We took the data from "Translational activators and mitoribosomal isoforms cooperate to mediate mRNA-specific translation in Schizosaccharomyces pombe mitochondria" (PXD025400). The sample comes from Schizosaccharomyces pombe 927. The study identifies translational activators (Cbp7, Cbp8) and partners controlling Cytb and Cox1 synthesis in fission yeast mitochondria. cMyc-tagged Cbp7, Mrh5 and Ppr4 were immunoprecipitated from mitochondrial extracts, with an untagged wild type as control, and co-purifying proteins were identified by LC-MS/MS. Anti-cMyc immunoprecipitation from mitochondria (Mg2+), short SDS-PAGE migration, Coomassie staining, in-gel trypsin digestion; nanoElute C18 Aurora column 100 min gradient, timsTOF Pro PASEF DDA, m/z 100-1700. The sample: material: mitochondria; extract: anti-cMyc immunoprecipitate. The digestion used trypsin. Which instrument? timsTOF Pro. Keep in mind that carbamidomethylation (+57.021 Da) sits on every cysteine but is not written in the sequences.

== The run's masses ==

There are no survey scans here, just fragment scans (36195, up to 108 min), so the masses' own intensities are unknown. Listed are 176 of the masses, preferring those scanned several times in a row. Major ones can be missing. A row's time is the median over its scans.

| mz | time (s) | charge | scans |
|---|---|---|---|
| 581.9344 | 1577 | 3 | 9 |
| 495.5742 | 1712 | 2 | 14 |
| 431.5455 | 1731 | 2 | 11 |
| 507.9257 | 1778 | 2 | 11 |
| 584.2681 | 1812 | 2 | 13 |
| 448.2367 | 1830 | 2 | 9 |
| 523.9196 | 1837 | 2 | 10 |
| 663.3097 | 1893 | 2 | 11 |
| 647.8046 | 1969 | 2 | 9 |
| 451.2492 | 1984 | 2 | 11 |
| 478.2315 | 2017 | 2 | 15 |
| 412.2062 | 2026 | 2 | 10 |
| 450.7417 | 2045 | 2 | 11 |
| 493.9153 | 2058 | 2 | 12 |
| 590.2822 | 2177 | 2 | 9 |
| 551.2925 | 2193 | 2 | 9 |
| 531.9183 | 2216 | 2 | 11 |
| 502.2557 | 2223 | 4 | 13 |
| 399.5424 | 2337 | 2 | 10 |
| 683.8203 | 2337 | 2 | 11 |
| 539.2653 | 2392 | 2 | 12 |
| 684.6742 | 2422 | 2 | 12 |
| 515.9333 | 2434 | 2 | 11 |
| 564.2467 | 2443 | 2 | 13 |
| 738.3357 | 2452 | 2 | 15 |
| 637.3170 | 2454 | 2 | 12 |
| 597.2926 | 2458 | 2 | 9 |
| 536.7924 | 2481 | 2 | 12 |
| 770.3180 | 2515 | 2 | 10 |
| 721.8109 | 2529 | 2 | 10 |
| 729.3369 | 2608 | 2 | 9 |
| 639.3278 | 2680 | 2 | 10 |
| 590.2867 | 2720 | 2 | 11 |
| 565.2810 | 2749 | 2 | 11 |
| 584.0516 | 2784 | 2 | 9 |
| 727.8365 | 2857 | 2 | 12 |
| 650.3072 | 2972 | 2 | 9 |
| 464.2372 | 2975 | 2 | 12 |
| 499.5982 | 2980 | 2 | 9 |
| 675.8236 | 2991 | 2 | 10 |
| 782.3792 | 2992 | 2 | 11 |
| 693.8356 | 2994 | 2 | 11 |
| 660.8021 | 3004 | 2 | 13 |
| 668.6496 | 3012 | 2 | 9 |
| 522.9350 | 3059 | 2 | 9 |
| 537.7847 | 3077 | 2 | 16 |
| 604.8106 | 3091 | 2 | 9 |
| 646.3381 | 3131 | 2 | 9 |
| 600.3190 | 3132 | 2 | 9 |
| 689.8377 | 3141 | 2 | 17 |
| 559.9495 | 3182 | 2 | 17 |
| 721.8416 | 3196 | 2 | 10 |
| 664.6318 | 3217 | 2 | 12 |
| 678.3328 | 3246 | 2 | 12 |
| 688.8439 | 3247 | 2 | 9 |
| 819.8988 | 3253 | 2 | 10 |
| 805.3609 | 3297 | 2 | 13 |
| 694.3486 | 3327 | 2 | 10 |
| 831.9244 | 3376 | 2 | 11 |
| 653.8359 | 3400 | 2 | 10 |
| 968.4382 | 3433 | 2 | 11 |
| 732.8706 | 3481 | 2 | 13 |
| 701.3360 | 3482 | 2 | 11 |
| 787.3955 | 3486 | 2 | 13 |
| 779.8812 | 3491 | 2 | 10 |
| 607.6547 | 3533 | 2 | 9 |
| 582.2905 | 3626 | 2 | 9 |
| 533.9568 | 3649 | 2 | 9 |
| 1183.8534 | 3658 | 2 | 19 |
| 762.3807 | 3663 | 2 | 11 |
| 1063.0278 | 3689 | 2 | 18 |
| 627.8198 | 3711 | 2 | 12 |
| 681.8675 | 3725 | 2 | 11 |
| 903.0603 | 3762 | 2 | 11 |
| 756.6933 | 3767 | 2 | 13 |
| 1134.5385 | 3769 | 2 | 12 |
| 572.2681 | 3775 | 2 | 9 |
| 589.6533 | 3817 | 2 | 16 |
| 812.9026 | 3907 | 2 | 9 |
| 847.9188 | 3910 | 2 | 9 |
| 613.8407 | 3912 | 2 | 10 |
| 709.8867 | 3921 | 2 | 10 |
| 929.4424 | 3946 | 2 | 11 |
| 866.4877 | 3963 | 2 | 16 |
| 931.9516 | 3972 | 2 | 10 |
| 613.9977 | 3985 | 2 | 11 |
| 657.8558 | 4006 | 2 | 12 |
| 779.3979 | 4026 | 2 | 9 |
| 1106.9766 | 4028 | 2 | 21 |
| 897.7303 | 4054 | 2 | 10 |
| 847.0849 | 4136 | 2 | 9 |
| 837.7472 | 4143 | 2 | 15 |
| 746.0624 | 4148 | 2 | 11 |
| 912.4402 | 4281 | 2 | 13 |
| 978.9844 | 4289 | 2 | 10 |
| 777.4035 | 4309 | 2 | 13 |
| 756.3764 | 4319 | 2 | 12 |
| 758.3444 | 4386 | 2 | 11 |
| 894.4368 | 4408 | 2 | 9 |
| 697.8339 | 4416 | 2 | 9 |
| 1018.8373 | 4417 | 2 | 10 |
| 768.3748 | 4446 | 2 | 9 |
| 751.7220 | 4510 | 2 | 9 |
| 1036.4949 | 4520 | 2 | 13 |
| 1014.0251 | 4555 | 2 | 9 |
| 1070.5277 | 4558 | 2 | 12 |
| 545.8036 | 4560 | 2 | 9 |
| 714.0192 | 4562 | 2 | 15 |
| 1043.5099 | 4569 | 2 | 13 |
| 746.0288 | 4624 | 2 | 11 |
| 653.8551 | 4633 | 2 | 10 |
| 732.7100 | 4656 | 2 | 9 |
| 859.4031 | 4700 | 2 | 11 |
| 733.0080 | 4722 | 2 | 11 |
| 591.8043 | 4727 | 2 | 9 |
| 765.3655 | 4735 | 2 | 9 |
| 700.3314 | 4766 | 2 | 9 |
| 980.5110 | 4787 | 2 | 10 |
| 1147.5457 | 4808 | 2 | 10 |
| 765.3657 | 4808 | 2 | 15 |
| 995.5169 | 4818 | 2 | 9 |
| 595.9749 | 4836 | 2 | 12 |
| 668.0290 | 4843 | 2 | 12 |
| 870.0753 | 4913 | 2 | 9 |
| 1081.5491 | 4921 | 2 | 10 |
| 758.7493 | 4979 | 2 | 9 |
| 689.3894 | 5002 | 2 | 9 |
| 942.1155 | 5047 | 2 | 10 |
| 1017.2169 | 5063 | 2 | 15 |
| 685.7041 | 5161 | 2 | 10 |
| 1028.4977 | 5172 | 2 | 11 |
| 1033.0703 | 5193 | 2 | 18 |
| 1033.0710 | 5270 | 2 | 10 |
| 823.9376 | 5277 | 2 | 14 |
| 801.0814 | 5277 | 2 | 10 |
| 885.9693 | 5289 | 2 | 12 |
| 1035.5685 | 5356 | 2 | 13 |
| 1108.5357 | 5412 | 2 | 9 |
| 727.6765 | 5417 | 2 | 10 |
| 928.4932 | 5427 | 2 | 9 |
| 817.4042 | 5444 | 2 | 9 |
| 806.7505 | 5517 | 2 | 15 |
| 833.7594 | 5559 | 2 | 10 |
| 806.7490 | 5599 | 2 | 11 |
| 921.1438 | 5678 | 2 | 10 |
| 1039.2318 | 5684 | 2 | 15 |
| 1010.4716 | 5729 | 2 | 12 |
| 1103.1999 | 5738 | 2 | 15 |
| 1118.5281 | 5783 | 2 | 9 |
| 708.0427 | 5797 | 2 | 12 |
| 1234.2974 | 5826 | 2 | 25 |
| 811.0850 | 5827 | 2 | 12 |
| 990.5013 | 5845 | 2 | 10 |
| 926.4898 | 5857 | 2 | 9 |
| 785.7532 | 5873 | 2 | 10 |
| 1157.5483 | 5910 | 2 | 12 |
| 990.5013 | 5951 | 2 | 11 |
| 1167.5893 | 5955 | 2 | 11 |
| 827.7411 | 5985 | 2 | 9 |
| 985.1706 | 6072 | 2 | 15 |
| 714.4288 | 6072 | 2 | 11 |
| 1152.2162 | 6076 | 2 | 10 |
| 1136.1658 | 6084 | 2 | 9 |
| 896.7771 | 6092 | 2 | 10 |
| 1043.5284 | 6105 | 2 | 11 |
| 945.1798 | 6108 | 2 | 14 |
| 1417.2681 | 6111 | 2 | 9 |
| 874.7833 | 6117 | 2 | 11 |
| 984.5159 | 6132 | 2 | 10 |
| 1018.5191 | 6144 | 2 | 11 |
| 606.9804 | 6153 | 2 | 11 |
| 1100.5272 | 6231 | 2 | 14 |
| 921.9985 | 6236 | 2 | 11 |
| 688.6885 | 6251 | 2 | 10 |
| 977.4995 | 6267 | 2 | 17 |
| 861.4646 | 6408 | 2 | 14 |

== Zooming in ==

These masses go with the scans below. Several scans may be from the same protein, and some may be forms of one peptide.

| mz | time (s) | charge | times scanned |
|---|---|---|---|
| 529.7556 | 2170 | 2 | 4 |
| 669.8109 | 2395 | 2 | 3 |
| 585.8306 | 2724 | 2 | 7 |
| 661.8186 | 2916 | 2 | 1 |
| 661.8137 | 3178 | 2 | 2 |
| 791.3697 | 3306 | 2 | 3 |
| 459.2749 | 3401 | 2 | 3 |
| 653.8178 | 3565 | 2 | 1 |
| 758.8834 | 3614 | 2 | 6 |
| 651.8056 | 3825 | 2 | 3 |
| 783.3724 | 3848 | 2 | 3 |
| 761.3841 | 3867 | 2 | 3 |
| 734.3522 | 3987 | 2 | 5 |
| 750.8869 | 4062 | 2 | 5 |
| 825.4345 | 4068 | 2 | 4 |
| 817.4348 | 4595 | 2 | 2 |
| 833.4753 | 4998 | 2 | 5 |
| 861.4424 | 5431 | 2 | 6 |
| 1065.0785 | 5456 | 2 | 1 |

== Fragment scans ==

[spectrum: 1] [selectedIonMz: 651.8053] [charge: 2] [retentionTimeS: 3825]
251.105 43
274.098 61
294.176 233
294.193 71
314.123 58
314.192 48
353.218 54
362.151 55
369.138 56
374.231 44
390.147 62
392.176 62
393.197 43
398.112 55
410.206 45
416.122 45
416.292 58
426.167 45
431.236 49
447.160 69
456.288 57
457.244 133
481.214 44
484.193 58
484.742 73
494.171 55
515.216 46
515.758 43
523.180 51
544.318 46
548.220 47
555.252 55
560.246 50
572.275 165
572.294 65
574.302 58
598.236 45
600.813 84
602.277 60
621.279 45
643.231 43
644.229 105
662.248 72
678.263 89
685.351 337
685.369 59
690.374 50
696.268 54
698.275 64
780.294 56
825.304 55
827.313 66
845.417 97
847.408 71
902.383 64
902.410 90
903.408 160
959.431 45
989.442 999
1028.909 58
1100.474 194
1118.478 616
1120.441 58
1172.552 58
Sequence: ALESGCIDYFK 99%
Protein: Squalene epoxidase erg1 (erg1, Q9C1W3)
Annotated peaks: y2 294.176 | internal DYF 426.167 | y3 457.244 | y4-17 555.252 | y4 572.275 | y5 685.351 | y7 902.410 | y8 989.442 | y9-18 1100.474 | y9 1118.478

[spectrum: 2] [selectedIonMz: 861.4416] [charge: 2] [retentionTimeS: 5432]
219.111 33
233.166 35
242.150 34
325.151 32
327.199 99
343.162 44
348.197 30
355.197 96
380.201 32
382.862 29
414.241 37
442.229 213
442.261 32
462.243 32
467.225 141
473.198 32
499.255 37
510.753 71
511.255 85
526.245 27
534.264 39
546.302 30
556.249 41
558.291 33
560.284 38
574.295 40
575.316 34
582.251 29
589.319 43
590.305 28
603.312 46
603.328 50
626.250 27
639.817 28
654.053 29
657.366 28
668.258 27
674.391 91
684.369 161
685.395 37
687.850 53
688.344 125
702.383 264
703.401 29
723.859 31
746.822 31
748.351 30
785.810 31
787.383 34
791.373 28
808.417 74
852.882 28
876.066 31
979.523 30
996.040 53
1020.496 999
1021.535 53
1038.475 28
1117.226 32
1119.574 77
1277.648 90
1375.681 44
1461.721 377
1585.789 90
Sequence: FISPSAVPDLLDYER 99%
Protein: Squalene epoxidase erg1 (erg1, Q9C1W3)
Annotated peaks: a2 233.166 | internal SPSA 343.162 | b3 348.197 | internal PSAV 355.197 | y3 467.225 | y8^2 510.753 | y8^2 iso1 511.255 | y9^2 560.284 | a6 575.316 | y4 582.251 | b6 603.312 | a7 674.391 | b7-18 684.369 | y12^2 687.850 | b7 702.383 | y6 808.417 | y8 1020.496 | y9 1119.574 | y11 1277.648 | y13 1461.721

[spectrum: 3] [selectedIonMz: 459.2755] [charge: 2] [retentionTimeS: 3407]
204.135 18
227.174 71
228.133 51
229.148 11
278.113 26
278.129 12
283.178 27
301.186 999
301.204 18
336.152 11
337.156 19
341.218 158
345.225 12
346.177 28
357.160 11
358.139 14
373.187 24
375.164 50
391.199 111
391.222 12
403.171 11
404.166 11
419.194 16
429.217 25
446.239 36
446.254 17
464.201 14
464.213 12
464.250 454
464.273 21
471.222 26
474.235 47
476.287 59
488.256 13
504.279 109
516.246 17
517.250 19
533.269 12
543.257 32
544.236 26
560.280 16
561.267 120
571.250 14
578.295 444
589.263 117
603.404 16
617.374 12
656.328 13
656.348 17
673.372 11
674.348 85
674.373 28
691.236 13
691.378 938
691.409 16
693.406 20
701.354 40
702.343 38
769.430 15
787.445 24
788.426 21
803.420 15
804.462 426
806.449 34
Sequence: ILINYPGK 99%
Protein: Squalene epoxidase erg1 (erg1, Q9C1W3)
Annotated peaks: y2 204.135 | b2 227.174 | internal IN 228.133 | internal NY 278.113 | y3-18 283.178 | y3 301.186 | internal LIN 341.218 | internal NYP 375.164 | internal INY 391.199 | y4-18 446.239 | y4 464.250 | internal LINY 504.279 | y5-17 561.267 | y5 578.295 | b5 617.374 | y6-17 674.348 | y6 691.378 | y7-17 787.445 | y7 804.462

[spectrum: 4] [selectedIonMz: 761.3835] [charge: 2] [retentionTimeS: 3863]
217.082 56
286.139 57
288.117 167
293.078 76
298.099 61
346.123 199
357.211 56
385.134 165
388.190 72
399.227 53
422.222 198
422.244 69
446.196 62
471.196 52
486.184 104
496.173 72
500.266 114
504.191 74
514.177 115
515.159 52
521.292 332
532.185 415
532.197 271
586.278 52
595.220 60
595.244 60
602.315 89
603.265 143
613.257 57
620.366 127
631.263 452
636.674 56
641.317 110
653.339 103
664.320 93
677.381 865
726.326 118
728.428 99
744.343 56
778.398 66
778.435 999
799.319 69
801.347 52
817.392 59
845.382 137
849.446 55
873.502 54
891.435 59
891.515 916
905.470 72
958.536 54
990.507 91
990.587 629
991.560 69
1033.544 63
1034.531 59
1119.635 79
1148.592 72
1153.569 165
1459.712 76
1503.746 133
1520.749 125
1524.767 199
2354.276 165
Sequence: DETGEVITGVVTSSK 99%
Protein: Squalene epoxidase erg1 (erg1, Q9C1W3)
Annotated peaks: a2 217.082 | internal GEV 286.139 | internal ETG 288.117 | b3 346.123 | internal TGVV 357.211 | b4-18 385.134 | y4 422.222 | a5 504.191 | b5-18 514.177 | y5 521.292 | b5 532.185 | a6 603.265 | b6-18 613.257 | y6 620.366 | b6 631.263 | y7 677.381 | b7-18 726.326 | b7 744.343 | y8 778.435 | a8 817.392 | b8 845.382 | y9-18 873.502 | y9 891.515 | y10 990.587 | y11 1119.635

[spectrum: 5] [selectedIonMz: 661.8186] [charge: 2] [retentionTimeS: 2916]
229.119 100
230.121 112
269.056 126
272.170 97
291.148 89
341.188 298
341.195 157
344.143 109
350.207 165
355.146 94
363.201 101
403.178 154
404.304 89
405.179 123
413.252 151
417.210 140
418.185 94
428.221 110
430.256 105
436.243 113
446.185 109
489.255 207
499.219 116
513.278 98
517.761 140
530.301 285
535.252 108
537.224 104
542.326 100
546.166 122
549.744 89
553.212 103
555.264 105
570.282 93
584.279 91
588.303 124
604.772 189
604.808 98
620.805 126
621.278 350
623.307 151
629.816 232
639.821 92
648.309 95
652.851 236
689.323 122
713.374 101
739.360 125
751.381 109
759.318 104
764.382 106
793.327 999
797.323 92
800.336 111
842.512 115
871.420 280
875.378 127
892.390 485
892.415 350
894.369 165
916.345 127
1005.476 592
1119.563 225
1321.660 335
Sequence: GM(ox)ILVGDSNNMR 90%
Protein: Squalene epoxidase erg1 (erg1, Q9C1W3)
Annotated peaks: y3-17 403.178 | b5 530.301 | y5 621.278 | precursor-64^2 629.816 | y7 793.327 | y8 892.390 | y9 1005.476

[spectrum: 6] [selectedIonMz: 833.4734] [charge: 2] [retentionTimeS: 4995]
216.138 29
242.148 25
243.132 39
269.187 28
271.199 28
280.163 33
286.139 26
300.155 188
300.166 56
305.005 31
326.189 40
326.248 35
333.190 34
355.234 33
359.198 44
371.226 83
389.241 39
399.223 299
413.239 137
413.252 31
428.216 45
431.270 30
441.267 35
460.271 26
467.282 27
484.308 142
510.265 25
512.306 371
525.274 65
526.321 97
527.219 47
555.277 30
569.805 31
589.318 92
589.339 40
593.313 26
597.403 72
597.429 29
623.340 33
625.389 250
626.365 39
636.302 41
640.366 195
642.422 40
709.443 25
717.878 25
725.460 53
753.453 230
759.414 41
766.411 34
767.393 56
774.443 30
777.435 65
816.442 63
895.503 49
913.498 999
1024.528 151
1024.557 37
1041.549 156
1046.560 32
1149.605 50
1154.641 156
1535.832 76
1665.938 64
Sequence: IVGELLQPGGIEALEK 99%
Protein: Squalene epoxidase erg1 (erg1, Q9C1W3)
Annotated peaks: internal LQ 242.148 | internal EL 243.132 | internal VGE 286.139 | internal GEL 300.155 | internal LLQ 355.234 | y3-18 371.226 | y3 389.241 | b4 399.223 | internal GELL 413.239 | y4 460.271 | a5 484.308 | b5 512.306 | y5 589.318 | b6 625.389 | b7 753.453 | y7 759.414 | y8 816.442 | y9 913.498 | y10-17 1024.528 | y10 1041.549 | y11 1154.641 | y15-17 1535.832 | precursor 1665.938

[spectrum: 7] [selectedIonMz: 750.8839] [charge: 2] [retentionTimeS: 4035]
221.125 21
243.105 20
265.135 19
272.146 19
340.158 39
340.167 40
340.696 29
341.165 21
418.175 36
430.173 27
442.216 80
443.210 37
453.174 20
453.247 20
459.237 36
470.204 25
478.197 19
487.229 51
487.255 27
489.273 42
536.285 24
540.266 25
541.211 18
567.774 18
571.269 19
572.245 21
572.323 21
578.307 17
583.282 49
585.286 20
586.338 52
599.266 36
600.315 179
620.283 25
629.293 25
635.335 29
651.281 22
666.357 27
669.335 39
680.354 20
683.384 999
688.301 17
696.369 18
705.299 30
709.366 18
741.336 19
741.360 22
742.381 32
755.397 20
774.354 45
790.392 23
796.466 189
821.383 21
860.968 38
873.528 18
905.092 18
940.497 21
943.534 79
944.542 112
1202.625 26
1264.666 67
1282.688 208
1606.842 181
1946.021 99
Sequence: SMPNQFLPPTVNR 99%
Protein: Squalene epoxidase erg1 (erg1, Q9C1W3)
Annotated peaks: internal PNQ 340.158 | b4 430.173 | internal PNQF 487.229 | y4 489.273 | b5-17 541.211 | y5 586.338 | internal PNQFL 600.315 | y6-17 666.357 | y6 683.384 | b6 705.299 | precursor-17^2 742.381 | y7 796.466 | y8 943.534 | y11-18 1264.666 | y11 1282.688

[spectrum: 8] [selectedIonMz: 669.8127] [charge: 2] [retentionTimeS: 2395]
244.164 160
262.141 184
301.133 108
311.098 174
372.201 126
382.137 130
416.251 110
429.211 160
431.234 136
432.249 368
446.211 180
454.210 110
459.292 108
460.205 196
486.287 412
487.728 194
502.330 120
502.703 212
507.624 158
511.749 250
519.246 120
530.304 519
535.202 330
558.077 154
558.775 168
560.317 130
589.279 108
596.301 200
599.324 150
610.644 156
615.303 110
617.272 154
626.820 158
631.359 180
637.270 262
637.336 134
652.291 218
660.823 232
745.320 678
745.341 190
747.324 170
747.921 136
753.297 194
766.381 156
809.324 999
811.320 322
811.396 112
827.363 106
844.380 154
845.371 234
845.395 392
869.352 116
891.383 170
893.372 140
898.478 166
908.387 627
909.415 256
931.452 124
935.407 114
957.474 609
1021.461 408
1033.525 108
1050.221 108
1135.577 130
Relative to scan 5, this peptide measures about 15.99 Da heavier. Recurring here: that scan's b5. Moved by the same mass: scan 5's y5 to 637.270, y7 to 809.324, y8 to 908.387, y9 to 1021.461.
Sequence: GM(ox)ILVGDSNNM(ox)R 90%
Protein: Squalene epoxidase erg1 (erg1, Q9C1W3)
Annotated peaks: y3-64 372.201 | b4 431.234 | b5 530.304 | y10-18^2 558.775 | y5 637.270 | y7-64 745.320 | y7 809.324 | y8 908.387 | y9-64 957.474 | y9 1021.461

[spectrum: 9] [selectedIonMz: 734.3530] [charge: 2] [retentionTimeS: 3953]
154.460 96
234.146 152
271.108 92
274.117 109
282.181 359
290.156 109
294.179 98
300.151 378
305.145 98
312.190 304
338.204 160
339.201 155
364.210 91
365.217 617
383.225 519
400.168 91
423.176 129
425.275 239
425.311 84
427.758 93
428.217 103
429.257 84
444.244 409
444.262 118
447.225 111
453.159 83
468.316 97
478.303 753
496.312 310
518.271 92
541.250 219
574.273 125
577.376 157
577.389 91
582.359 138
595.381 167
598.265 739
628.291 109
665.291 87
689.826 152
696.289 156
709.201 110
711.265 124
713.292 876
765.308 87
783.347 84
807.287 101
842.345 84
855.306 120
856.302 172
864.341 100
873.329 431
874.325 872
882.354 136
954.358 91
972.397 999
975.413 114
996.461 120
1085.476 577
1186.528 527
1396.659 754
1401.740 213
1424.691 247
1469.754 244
Sequence: APLTIVCDGCFSK 99%
Protein: Squalene epoxidase erg1 (erg1, Q9C1W3)
Annotated peaks: y2 234.146 | b3 282.181 | internal PLT-18 294.179 | internal PLT 312.190 | b4-18 365.217 | b4 383.225 | internal PLTI 425.275 | a5 468.316 | b5-18 478.303 | b5 496.312 | y4 541.250 | b6-18 577.376 | b6 595.381 | y5 598.265 | y12-18^2 689.826 | y6 713.292 | y7-18 855.306 | y7-17 856.302 | y7 873.329 | y8 972.397 | y9 1085.476 | y10 1186.528 | y12 1396.659

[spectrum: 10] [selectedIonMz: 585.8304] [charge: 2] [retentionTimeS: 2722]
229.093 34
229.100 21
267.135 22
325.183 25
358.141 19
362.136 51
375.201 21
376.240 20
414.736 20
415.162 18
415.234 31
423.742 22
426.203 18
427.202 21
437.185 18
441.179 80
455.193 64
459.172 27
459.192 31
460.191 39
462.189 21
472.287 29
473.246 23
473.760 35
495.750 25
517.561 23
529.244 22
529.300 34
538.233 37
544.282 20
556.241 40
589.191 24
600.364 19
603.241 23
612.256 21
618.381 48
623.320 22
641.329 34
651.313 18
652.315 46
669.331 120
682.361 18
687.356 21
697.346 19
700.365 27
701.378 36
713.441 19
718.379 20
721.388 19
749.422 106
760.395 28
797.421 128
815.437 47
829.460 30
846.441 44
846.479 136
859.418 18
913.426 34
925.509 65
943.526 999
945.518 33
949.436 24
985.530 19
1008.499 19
Sequence: NLPPMETLKK 90%
Protein: Squalene epoxidase erg1 (erg1, Q9C1W3)
Annotated peaks: internal PM 229.100 | b3 325.183 | internal PME 358.141 | internal MET 362.136 | y7-18^2 414.736 | y7^2 423.742 | internal PPME 455.193 | internal PMET 459.192 | internal PPMET 556.241 | y5-18 600.364 | y5 618.381 | internal PPMETL 669.331 | internal PMETLK 700.365 | y6 749.422 | y7 846.479 | y8-18 925.509 | y8 943.526

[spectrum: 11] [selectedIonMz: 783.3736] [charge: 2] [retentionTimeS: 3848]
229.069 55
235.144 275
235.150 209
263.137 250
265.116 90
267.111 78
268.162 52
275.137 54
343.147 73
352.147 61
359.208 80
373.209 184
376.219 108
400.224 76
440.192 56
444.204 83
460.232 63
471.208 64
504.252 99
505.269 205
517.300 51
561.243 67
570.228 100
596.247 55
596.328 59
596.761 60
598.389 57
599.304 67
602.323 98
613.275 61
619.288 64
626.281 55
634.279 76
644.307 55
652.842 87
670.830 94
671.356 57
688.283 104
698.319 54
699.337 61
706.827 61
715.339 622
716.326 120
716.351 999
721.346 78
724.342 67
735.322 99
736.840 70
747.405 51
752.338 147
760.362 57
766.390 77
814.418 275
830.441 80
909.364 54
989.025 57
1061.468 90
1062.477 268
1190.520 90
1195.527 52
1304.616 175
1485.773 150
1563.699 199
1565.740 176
Sequence: YVLESCVPNMPEK 99%
Protein: Squalene epoxidase erg1 (erg1, Q9C1W3)
Annotated peaks: a2 235.144 | b2 263.137 | y3 373.209 | b3 376.219 | y4 504.252 | b4 505.269 | y6-17 698.319 | y6 715.339 | b6 752.338 | y7 814.418 | y9 1061.468 | b9 1062.477 | y10 1190.520 | precursor 1565.740

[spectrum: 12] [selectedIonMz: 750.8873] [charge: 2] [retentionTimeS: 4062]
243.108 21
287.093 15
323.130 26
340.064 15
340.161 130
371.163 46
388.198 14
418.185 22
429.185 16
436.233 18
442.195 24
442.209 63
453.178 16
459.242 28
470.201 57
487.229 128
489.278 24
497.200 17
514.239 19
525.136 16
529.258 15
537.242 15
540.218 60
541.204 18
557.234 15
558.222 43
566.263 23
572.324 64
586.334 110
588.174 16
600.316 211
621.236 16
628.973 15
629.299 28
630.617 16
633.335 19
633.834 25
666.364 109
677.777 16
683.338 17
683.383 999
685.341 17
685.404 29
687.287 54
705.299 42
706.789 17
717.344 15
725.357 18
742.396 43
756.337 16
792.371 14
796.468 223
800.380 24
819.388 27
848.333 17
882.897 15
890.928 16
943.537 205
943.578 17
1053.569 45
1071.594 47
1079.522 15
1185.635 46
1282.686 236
Same precursor as scan 7 and at about the same time. Shared peaks include scan 7's b6, y4, y5, y6, y7, y8 and y11.
Sequence: SMPNQFLPPTVNR 99%
Protein: Squalene epoxidase erg1 (erg1, Q9C1W3)
Annotated peaks: internal NQ 243.108 | internal PNQ 340.161 | internal PNQF 487.229 | y4 489.278 | b5-18 540.218 | b5-17 541.204 | y5 586.334 | internal PNQFL 600.316 | y11-17^2 633.335 | y11-17^2 iso1 633.834 | y6-17 666.364 | y6 683.383 | b6-18 687.287 | b6 705.299 | y7 796.468 | b7-18 800.380 | y8 943.537 | y9 1071.594 | y10 1185.635 | y11 1282.686

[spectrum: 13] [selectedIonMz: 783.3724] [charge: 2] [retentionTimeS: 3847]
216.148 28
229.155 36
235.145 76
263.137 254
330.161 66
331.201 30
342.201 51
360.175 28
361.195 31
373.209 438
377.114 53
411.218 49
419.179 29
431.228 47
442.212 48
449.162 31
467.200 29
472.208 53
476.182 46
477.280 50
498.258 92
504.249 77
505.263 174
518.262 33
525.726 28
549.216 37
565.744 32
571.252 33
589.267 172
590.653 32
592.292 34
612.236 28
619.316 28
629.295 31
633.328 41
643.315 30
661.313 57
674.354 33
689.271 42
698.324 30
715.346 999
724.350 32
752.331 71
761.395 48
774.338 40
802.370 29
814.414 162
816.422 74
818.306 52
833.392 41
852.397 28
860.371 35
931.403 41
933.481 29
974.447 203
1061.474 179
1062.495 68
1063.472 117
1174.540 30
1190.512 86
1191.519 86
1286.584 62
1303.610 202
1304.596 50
The same precursor as scan 11 and at about the same time. Shared peaks include that scan's b6, b9, y3, y4, y6, y7, y9 and y10.
Sequence: YVLESCVPNMPEK 99%
Protein: Squalene epoxidase erg1 (erg1, Q9C1W3)
Annotated peaks: a2 235.145 | b2 263.137 | internal VLE 342.201 | y3 373.209 | internal ESC 377.114 | internal VPNM 442.212 | internal ESCV 476.182 | y4 504.249 | b4 505.263 | b5 592.292 | y6-17 698.324 | y6 715.346 | b6 752.331 | y7 814.414 | b7-18 833.392 | y8 974.447 | y9 1061.474 | b9 1062.495 | y10 1190.512 | y10 iso1 1191.519 | y11-17 1286.584 | y11 1303.610

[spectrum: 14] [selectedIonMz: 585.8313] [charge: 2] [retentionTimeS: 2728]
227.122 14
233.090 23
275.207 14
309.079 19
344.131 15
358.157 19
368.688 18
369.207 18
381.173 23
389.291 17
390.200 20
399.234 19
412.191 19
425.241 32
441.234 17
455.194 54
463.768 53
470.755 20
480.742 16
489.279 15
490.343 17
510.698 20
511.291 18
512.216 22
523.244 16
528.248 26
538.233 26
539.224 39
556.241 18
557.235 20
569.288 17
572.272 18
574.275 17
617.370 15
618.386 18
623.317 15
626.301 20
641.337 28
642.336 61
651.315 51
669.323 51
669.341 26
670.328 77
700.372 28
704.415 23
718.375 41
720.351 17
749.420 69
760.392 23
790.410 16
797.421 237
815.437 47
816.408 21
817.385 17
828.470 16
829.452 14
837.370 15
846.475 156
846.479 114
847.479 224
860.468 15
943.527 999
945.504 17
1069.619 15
Same precursor as scan 10 and at about the same time. Recurring here: that scan's y5, y6, y7 and y8.
Sequence: NLPPMETLKK 99%
Protein: Squalene epoxidase erg1 (erg1, Q9C1W3)
Annotated peaks: y2 275.207 | internal PPME 455.194 | internal PPMET 556.241 | internal PMETL 572.272 | y5 618.386 | internal PPMETL 669.323 | internal PMETLK 700.372 | y6 749.420 | y7-18 828.470 | y7-17 829.452 | y7 846.475 | y8 943.527

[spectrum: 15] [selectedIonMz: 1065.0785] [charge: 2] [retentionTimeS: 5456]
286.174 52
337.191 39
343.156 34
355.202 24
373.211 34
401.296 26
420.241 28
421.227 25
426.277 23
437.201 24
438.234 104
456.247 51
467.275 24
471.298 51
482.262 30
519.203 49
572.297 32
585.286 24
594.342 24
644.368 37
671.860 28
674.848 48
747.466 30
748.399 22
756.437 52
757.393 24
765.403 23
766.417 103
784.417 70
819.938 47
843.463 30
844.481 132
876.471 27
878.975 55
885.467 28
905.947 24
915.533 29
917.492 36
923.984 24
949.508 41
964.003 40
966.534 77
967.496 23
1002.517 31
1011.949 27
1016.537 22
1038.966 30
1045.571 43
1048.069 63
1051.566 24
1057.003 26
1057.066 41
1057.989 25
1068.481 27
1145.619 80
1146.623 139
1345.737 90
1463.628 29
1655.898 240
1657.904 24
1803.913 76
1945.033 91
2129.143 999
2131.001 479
Sequence: ALTSTPNVTVTEATVNELLR 99%
Protein: Squalene epoxidase erg1 (erg1, Q9C1W3)
Annotated peaks: b3 286.174 | b4-18 355.202 | b4 373.211 | b5-18 456.247 | y5 644.368 | b8-18 766.417 | b8 784.417 | y15-17^2 819.938 | y7 844.481 | y16^2 878.975 | b9 885.467 | y8 915.533 | y18-18^2 964.003 | b10-18 966.534 | b10-17 967.496 | y10 1145.619 | y12 1345.737 | y15 1655.898 | y18 1945.033 | precursor 2129.143

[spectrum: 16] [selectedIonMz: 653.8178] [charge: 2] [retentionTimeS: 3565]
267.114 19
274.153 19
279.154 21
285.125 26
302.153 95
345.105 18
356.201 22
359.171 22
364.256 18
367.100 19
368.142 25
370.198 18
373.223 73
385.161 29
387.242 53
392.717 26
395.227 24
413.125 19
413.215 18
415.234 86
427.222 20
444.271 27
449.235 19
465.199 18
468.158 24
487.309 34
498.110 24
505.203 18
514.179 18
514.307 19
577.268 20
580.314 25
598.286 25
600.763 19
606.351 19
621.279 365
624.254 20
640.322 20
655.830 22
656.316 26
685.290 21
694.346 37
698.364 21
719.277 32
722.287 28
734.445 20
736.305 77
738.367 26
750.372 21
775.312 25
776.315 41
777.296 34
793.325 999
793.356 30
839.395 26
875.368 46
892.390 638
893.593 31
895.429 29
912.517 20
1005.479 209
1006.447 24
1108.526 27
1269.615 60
Against scan 5, this peptide measures about 16.00 Da lighter. Recurring here: that scan's y5, y7, y8 and y9. Moved by the same mass: scan 5's b5 to 514.307.
Sequence: GMILVGDSNNMR 90%
Protein: Squalene epoxidase erg1 (erg1, Q9C1W3)
Annotated peaks: b3 302.153 | a4 387.242 | b4 415.234 | b5 514.307 | y5 621.279 | y6-17 719.277 | y6 736.305 | y7-18 775.312 | y7 793.325 | y8-17 875.368 | y8 892.390 | y9 1005.479

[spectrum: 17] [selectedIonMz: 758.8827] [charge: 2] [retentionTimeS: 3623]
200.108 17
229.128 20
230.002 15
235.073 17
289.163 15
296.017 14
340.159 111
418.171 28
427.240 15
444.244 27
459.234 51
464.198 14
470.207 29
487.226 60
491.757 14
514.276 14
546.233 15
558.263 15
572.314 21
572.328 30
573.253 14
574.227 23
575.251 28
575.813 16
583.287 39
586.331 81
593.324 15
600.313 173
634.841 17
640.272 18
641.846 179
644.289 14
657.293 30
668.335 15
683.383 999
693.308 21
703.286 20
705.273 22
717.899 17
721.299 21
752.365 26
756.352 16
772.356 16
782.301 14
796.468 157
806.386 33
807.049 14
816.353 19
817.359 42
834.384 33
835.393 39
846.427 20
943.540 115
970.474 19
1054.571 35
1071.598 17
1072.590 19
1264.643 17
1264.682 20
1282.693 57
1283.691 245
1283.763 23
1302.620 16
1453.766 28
Relative to scan 12, this peptide measures about 15.99 Da heavier. Recurring here: scan 12's y5, y6, y7, y8, y9 and y11. Shifted by that mass: scan 12's b6 to 721.299.
Sequence: SM(ox)PNQFLPPTVNR 99%
Protein: Squalene epoxidase erg1 (erg1, Q9C1W3)
Annotated peaks: b2 235.073 | y2 289.163 | internal PNQ 340.159 | a5 546.233 | b5 574.227 | y5 586.331 | y10^2 593.324 | internal PNQFL 600.313 | y11^2 641.846 | y6 683.383 | a6 693.308 | b6-18 703.286 | b6 721.299 | y7 796.468 | a7 806.386 | b7-17 817.359 | b7 834.384 | y8 943.540 | y9-17 1054.571 | y9 1071.598 | y11-18 1264.682 | y11 1282.693

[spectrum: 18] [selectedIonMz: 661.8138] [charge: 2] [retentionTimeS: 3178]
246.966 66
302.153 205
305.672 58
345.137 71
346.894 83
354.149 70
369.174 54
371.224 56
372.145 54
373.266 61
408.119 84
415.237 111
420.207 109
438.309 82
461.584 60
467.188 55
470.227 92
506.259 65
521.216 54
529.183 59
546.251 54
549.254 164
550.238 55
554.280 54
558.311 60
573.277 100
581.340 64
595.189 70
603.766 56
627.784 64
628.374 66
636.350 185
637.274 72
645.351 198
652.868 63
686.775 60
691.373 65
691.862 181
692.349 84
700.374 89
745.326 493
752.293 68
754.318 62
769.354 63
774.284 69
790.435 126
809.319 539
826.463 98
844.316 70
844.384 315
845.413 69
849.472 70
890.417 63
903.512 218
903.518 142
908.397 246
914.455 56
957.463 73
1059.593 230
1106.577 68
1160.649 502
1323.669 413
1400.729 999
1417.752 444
Relative to scan 8, this peptide measures about 16.00 Da lighter. The peaks in common include that scan's y5, y7 and y8. Shifted by that mass: scan 8's b4 to 415.237.
Sequence: GMILVGDSNNM(ox)R 90%
Protein: Squalene epoxidase erg1 (erg1, Q9C1W3)
Annotated peaks: b3 302.153 | b4 415.237 | y4 550.238 | y5-64 573.277 | y5 637.274 | y7-64 745.326 | y6 752.293 | y7 809.319 | y8-64 844.384 | y8 908.397

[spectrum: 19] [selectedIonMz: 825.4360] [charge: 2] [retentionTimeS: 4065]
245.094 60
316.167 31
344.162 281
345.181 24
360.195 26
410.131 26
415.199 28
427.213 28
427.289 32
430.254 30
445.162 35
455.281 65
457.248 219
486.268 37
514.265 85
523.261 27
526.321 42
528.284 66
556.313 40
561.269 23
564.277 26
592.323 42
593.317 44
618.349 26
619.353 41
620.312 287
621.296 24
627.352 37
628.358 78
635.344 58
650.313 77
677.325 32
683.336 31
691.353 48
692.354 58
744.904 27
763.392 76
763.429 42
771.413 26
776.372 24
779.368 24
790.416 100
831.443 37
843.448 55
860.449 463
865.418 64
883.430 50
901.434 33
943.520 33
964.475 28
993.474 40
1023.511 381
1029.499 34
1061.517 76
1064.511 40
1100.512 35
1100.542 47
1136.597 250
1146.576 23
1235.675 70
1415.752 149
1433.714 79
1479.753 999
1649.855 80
Sequence: VAPM(ox)VLYPISSTEAR 99%
Protein: Squalene epoxidase erg1 (erg1, Q9C1W3)
Annotated peaks: internal PM(ox) 245.094 | internal PM(ox)V 344.162 | internal M(ox)VL 360.195 | b4 415.199 | internal PM(ox)VL 457.248 | b5 514.265 | internal M(ox)VLY 523.261 | internal PM(ox)VLY 620.312 | b6 627.352 | y6 650.313 | y12-17^2 683.336 | y7 763.392 | b7 790.416 | y8 860.449 | y9 1023.511 | y10 1136.597 | y11 1235.675 | y13-64 1415.752 | y13 1479.753 | precursor 1649.855

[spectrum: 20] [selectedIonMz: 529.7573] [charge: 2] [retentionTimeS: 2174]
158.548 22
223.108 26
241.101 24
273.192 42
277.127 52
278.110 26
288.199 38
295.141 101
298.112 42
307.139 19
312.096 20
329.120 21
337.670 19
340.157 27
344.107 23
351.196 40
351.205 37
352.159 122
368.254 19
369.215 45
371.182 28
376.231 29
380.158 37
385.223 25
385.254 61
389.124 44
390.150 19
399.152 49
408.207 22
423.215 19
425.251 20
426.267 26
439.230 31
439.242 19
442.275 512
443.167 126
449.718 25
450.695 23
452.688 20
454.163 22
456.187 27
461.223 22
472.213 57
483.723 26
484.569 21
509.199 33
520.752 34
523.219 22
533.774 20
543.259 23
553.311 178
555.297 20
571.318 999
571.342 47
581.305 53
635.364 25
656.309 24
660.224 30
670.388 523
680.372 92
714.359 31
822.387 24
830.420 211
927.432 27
Sequence: GGNCVEGPIR 99%
Protein: Squalene epoxidase erg1 (erg1, Q9C1W3)
Annotated peaks: y2 288.199 | y3 385.254 | b4 389.124 | y4-17 425.251 | y4 442.275 | precursor-18^2 520.752 | y5-18 553.311 | y5 571.318 | y6 670.388 | y7 830.420 | y8-17 927.432

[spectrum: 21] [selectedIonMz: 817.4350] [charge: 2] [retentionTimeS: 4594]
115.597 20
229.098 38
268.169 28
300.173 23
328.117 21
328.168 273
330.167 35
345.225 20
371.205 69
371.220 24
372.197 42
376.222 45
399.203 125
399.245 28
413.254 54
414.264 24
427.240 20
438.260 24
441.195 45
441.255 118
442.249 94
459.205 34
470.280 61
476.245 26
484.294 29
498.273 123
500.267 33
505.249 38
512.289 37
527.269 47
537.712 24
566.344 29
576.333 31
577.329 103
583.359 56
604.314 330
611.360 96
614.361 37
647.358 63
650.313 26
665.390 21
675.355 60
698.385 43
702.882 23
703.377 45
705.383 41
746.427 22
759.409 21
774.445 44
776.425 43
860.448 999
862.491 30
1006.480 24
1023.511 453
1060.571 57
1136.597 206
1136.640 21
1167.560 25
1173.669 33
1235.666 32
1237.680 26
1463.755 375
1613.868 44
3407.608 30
Relative to scan 19, the neutral mass is about 16.00 Da lighter. Recurring here: scan 19's y6, y8, y9, y10 and y11. Shifted by that mass: scan 19's b4 to 399.203, b5 to 498.273, b6 to 611.360, y13 to 1463.755.
Sequence: VAPMVLYPISSTEAR 99%
Protein: Squalene epoxidase erg1 (erg1, Q9C1W3)
Annotated peaks: b3 268.169 | internal PMV 328.168 | internal VLY 376.222 | b4 399.203 | internal PMVL 441.255 | a5 470.280 | y4 476.245 | b5 498.273 | internal PMVLY 604.314 | b6 611.360 | y6 650.313 | y8 860.448 | y9-17 1006.480 | y9 1023.511 | y10 1136.597 | y11 1235.666 | y13 1463.755

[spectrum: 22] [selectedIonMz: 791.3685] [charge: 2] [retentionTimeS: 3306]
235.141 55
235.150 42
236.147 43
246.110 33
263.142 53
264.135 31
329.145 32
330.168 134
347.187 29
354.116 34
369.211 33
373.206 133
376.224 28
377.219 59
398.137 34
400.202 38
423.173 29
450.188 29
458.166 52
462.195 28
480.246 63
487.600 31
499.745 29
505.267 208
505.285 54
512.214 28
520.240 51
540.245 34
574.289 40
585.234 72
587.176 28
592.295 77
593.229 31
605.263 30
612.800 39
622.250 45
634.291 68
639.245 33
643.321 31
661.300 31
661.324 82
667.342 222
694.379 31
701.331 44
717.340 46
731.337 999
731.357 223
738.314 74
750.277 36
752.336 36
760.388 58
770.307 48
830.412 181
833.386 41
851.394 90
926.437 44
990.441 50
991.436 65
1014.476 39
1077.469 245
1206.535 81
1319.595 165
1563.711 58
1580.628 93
Against scan 11, the neutral mass is about 15.99 Da heavier. Shared peaks include scan 11's b2, b3, b4, b6 and y3. Moved by the same mass: that scan's y4 to 520.240, y6 to 731.337, y7 to 830.412, y9 to 1077.469, y10 to 1206.535.
Sequence: YVLESCVPNM(ox)PEK 99%
Protein: Squalene epoxidase erg1 (erg1, Q9C1W3)
Annotated peaks: a2 235.141 | b2 263.142 | internal LES 330.168 | y3 373.206 | b3 376.224 | b4 505.267 | y4 520.240 | b5-18 574.289 | internal PNM(ox)PE 585.234 | b5 592.295 | y5 634.291 | y6-64 667.342 | y12-17^2 701.331 | y6 731.337 | b6 752.336 | y7 830.412 | b7-18 833.386 | b7 851.394 | y8-64 926.437 | y8 990.441 | y9 1077.469 | y10 1206.535 | y11 1319.595

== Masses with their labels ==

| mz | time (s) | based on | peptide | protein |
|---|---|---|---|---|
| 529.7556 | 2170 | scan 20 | GGNCVEGPIR | erg1 |
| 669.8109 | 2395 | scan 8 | GM(ox)ILVGDSNNM(ox)R | erg1 |
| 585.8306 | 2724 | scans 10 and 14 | NLPPMETLKK | erg1 |
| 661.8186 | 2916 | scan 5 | GM(ox)ILVGDSNNMR | erg1 |
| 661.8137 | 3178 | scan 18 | GMILVGDSNNM(ox)R | erg1 |
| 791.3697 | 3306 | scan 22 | YVLESCVPNM(ox)PEK | erg1 |
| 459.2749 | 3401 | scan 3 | ILINYPGK | erg1 |
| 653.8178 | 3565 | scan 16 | GMILVGDSNNMR | erg1 |
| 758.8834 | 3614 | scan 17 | SM(ox)PNQFLPPTVNR | erg1 |
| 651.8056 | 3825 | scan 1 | ALESGCIDYFK | erg1 |
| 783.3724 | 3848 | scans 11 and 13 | YVLESCVPNMPEK | erg1 |
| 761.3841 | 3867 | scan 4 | DETGEVITGVVTSSK | erg1 |
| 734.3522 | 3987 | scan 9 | APLTIVCDGCFSK | erg1 |
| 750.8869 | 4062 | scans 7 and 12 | SMPNQFLPPTVNR | erg1 |
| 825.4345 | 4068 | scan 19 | VAPM(ox)VLYPISSTEAR | erg1 |
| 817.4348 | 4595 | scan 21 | VAPMVLYPISSTEAR | erg1 |
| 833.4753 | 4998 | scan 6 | IVGELLQPGGIEALEK | erg1 |
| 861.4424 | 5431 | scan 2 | FISPSAVPDLLDYER | erg1 |
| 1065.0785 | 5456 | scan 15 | ALTSTPNVTVTEATVNELLR | erg1 |

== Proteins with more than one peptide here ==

- Scans 1, 2, 3, 4, 5, 6, 7, 8, 9, 10, 11, 12, 13, 14, 15, 16, 17, 18, 19, 20, 21 and 22: 13 peptides of Squalene epoxidase erg1 (erg1, Q9C1W3). These scans cover residues 44-59, 116-150, 160-172, 211-256, 272-284, 287-298, 319-333, 372-382 and 384-393 of its 457 residues.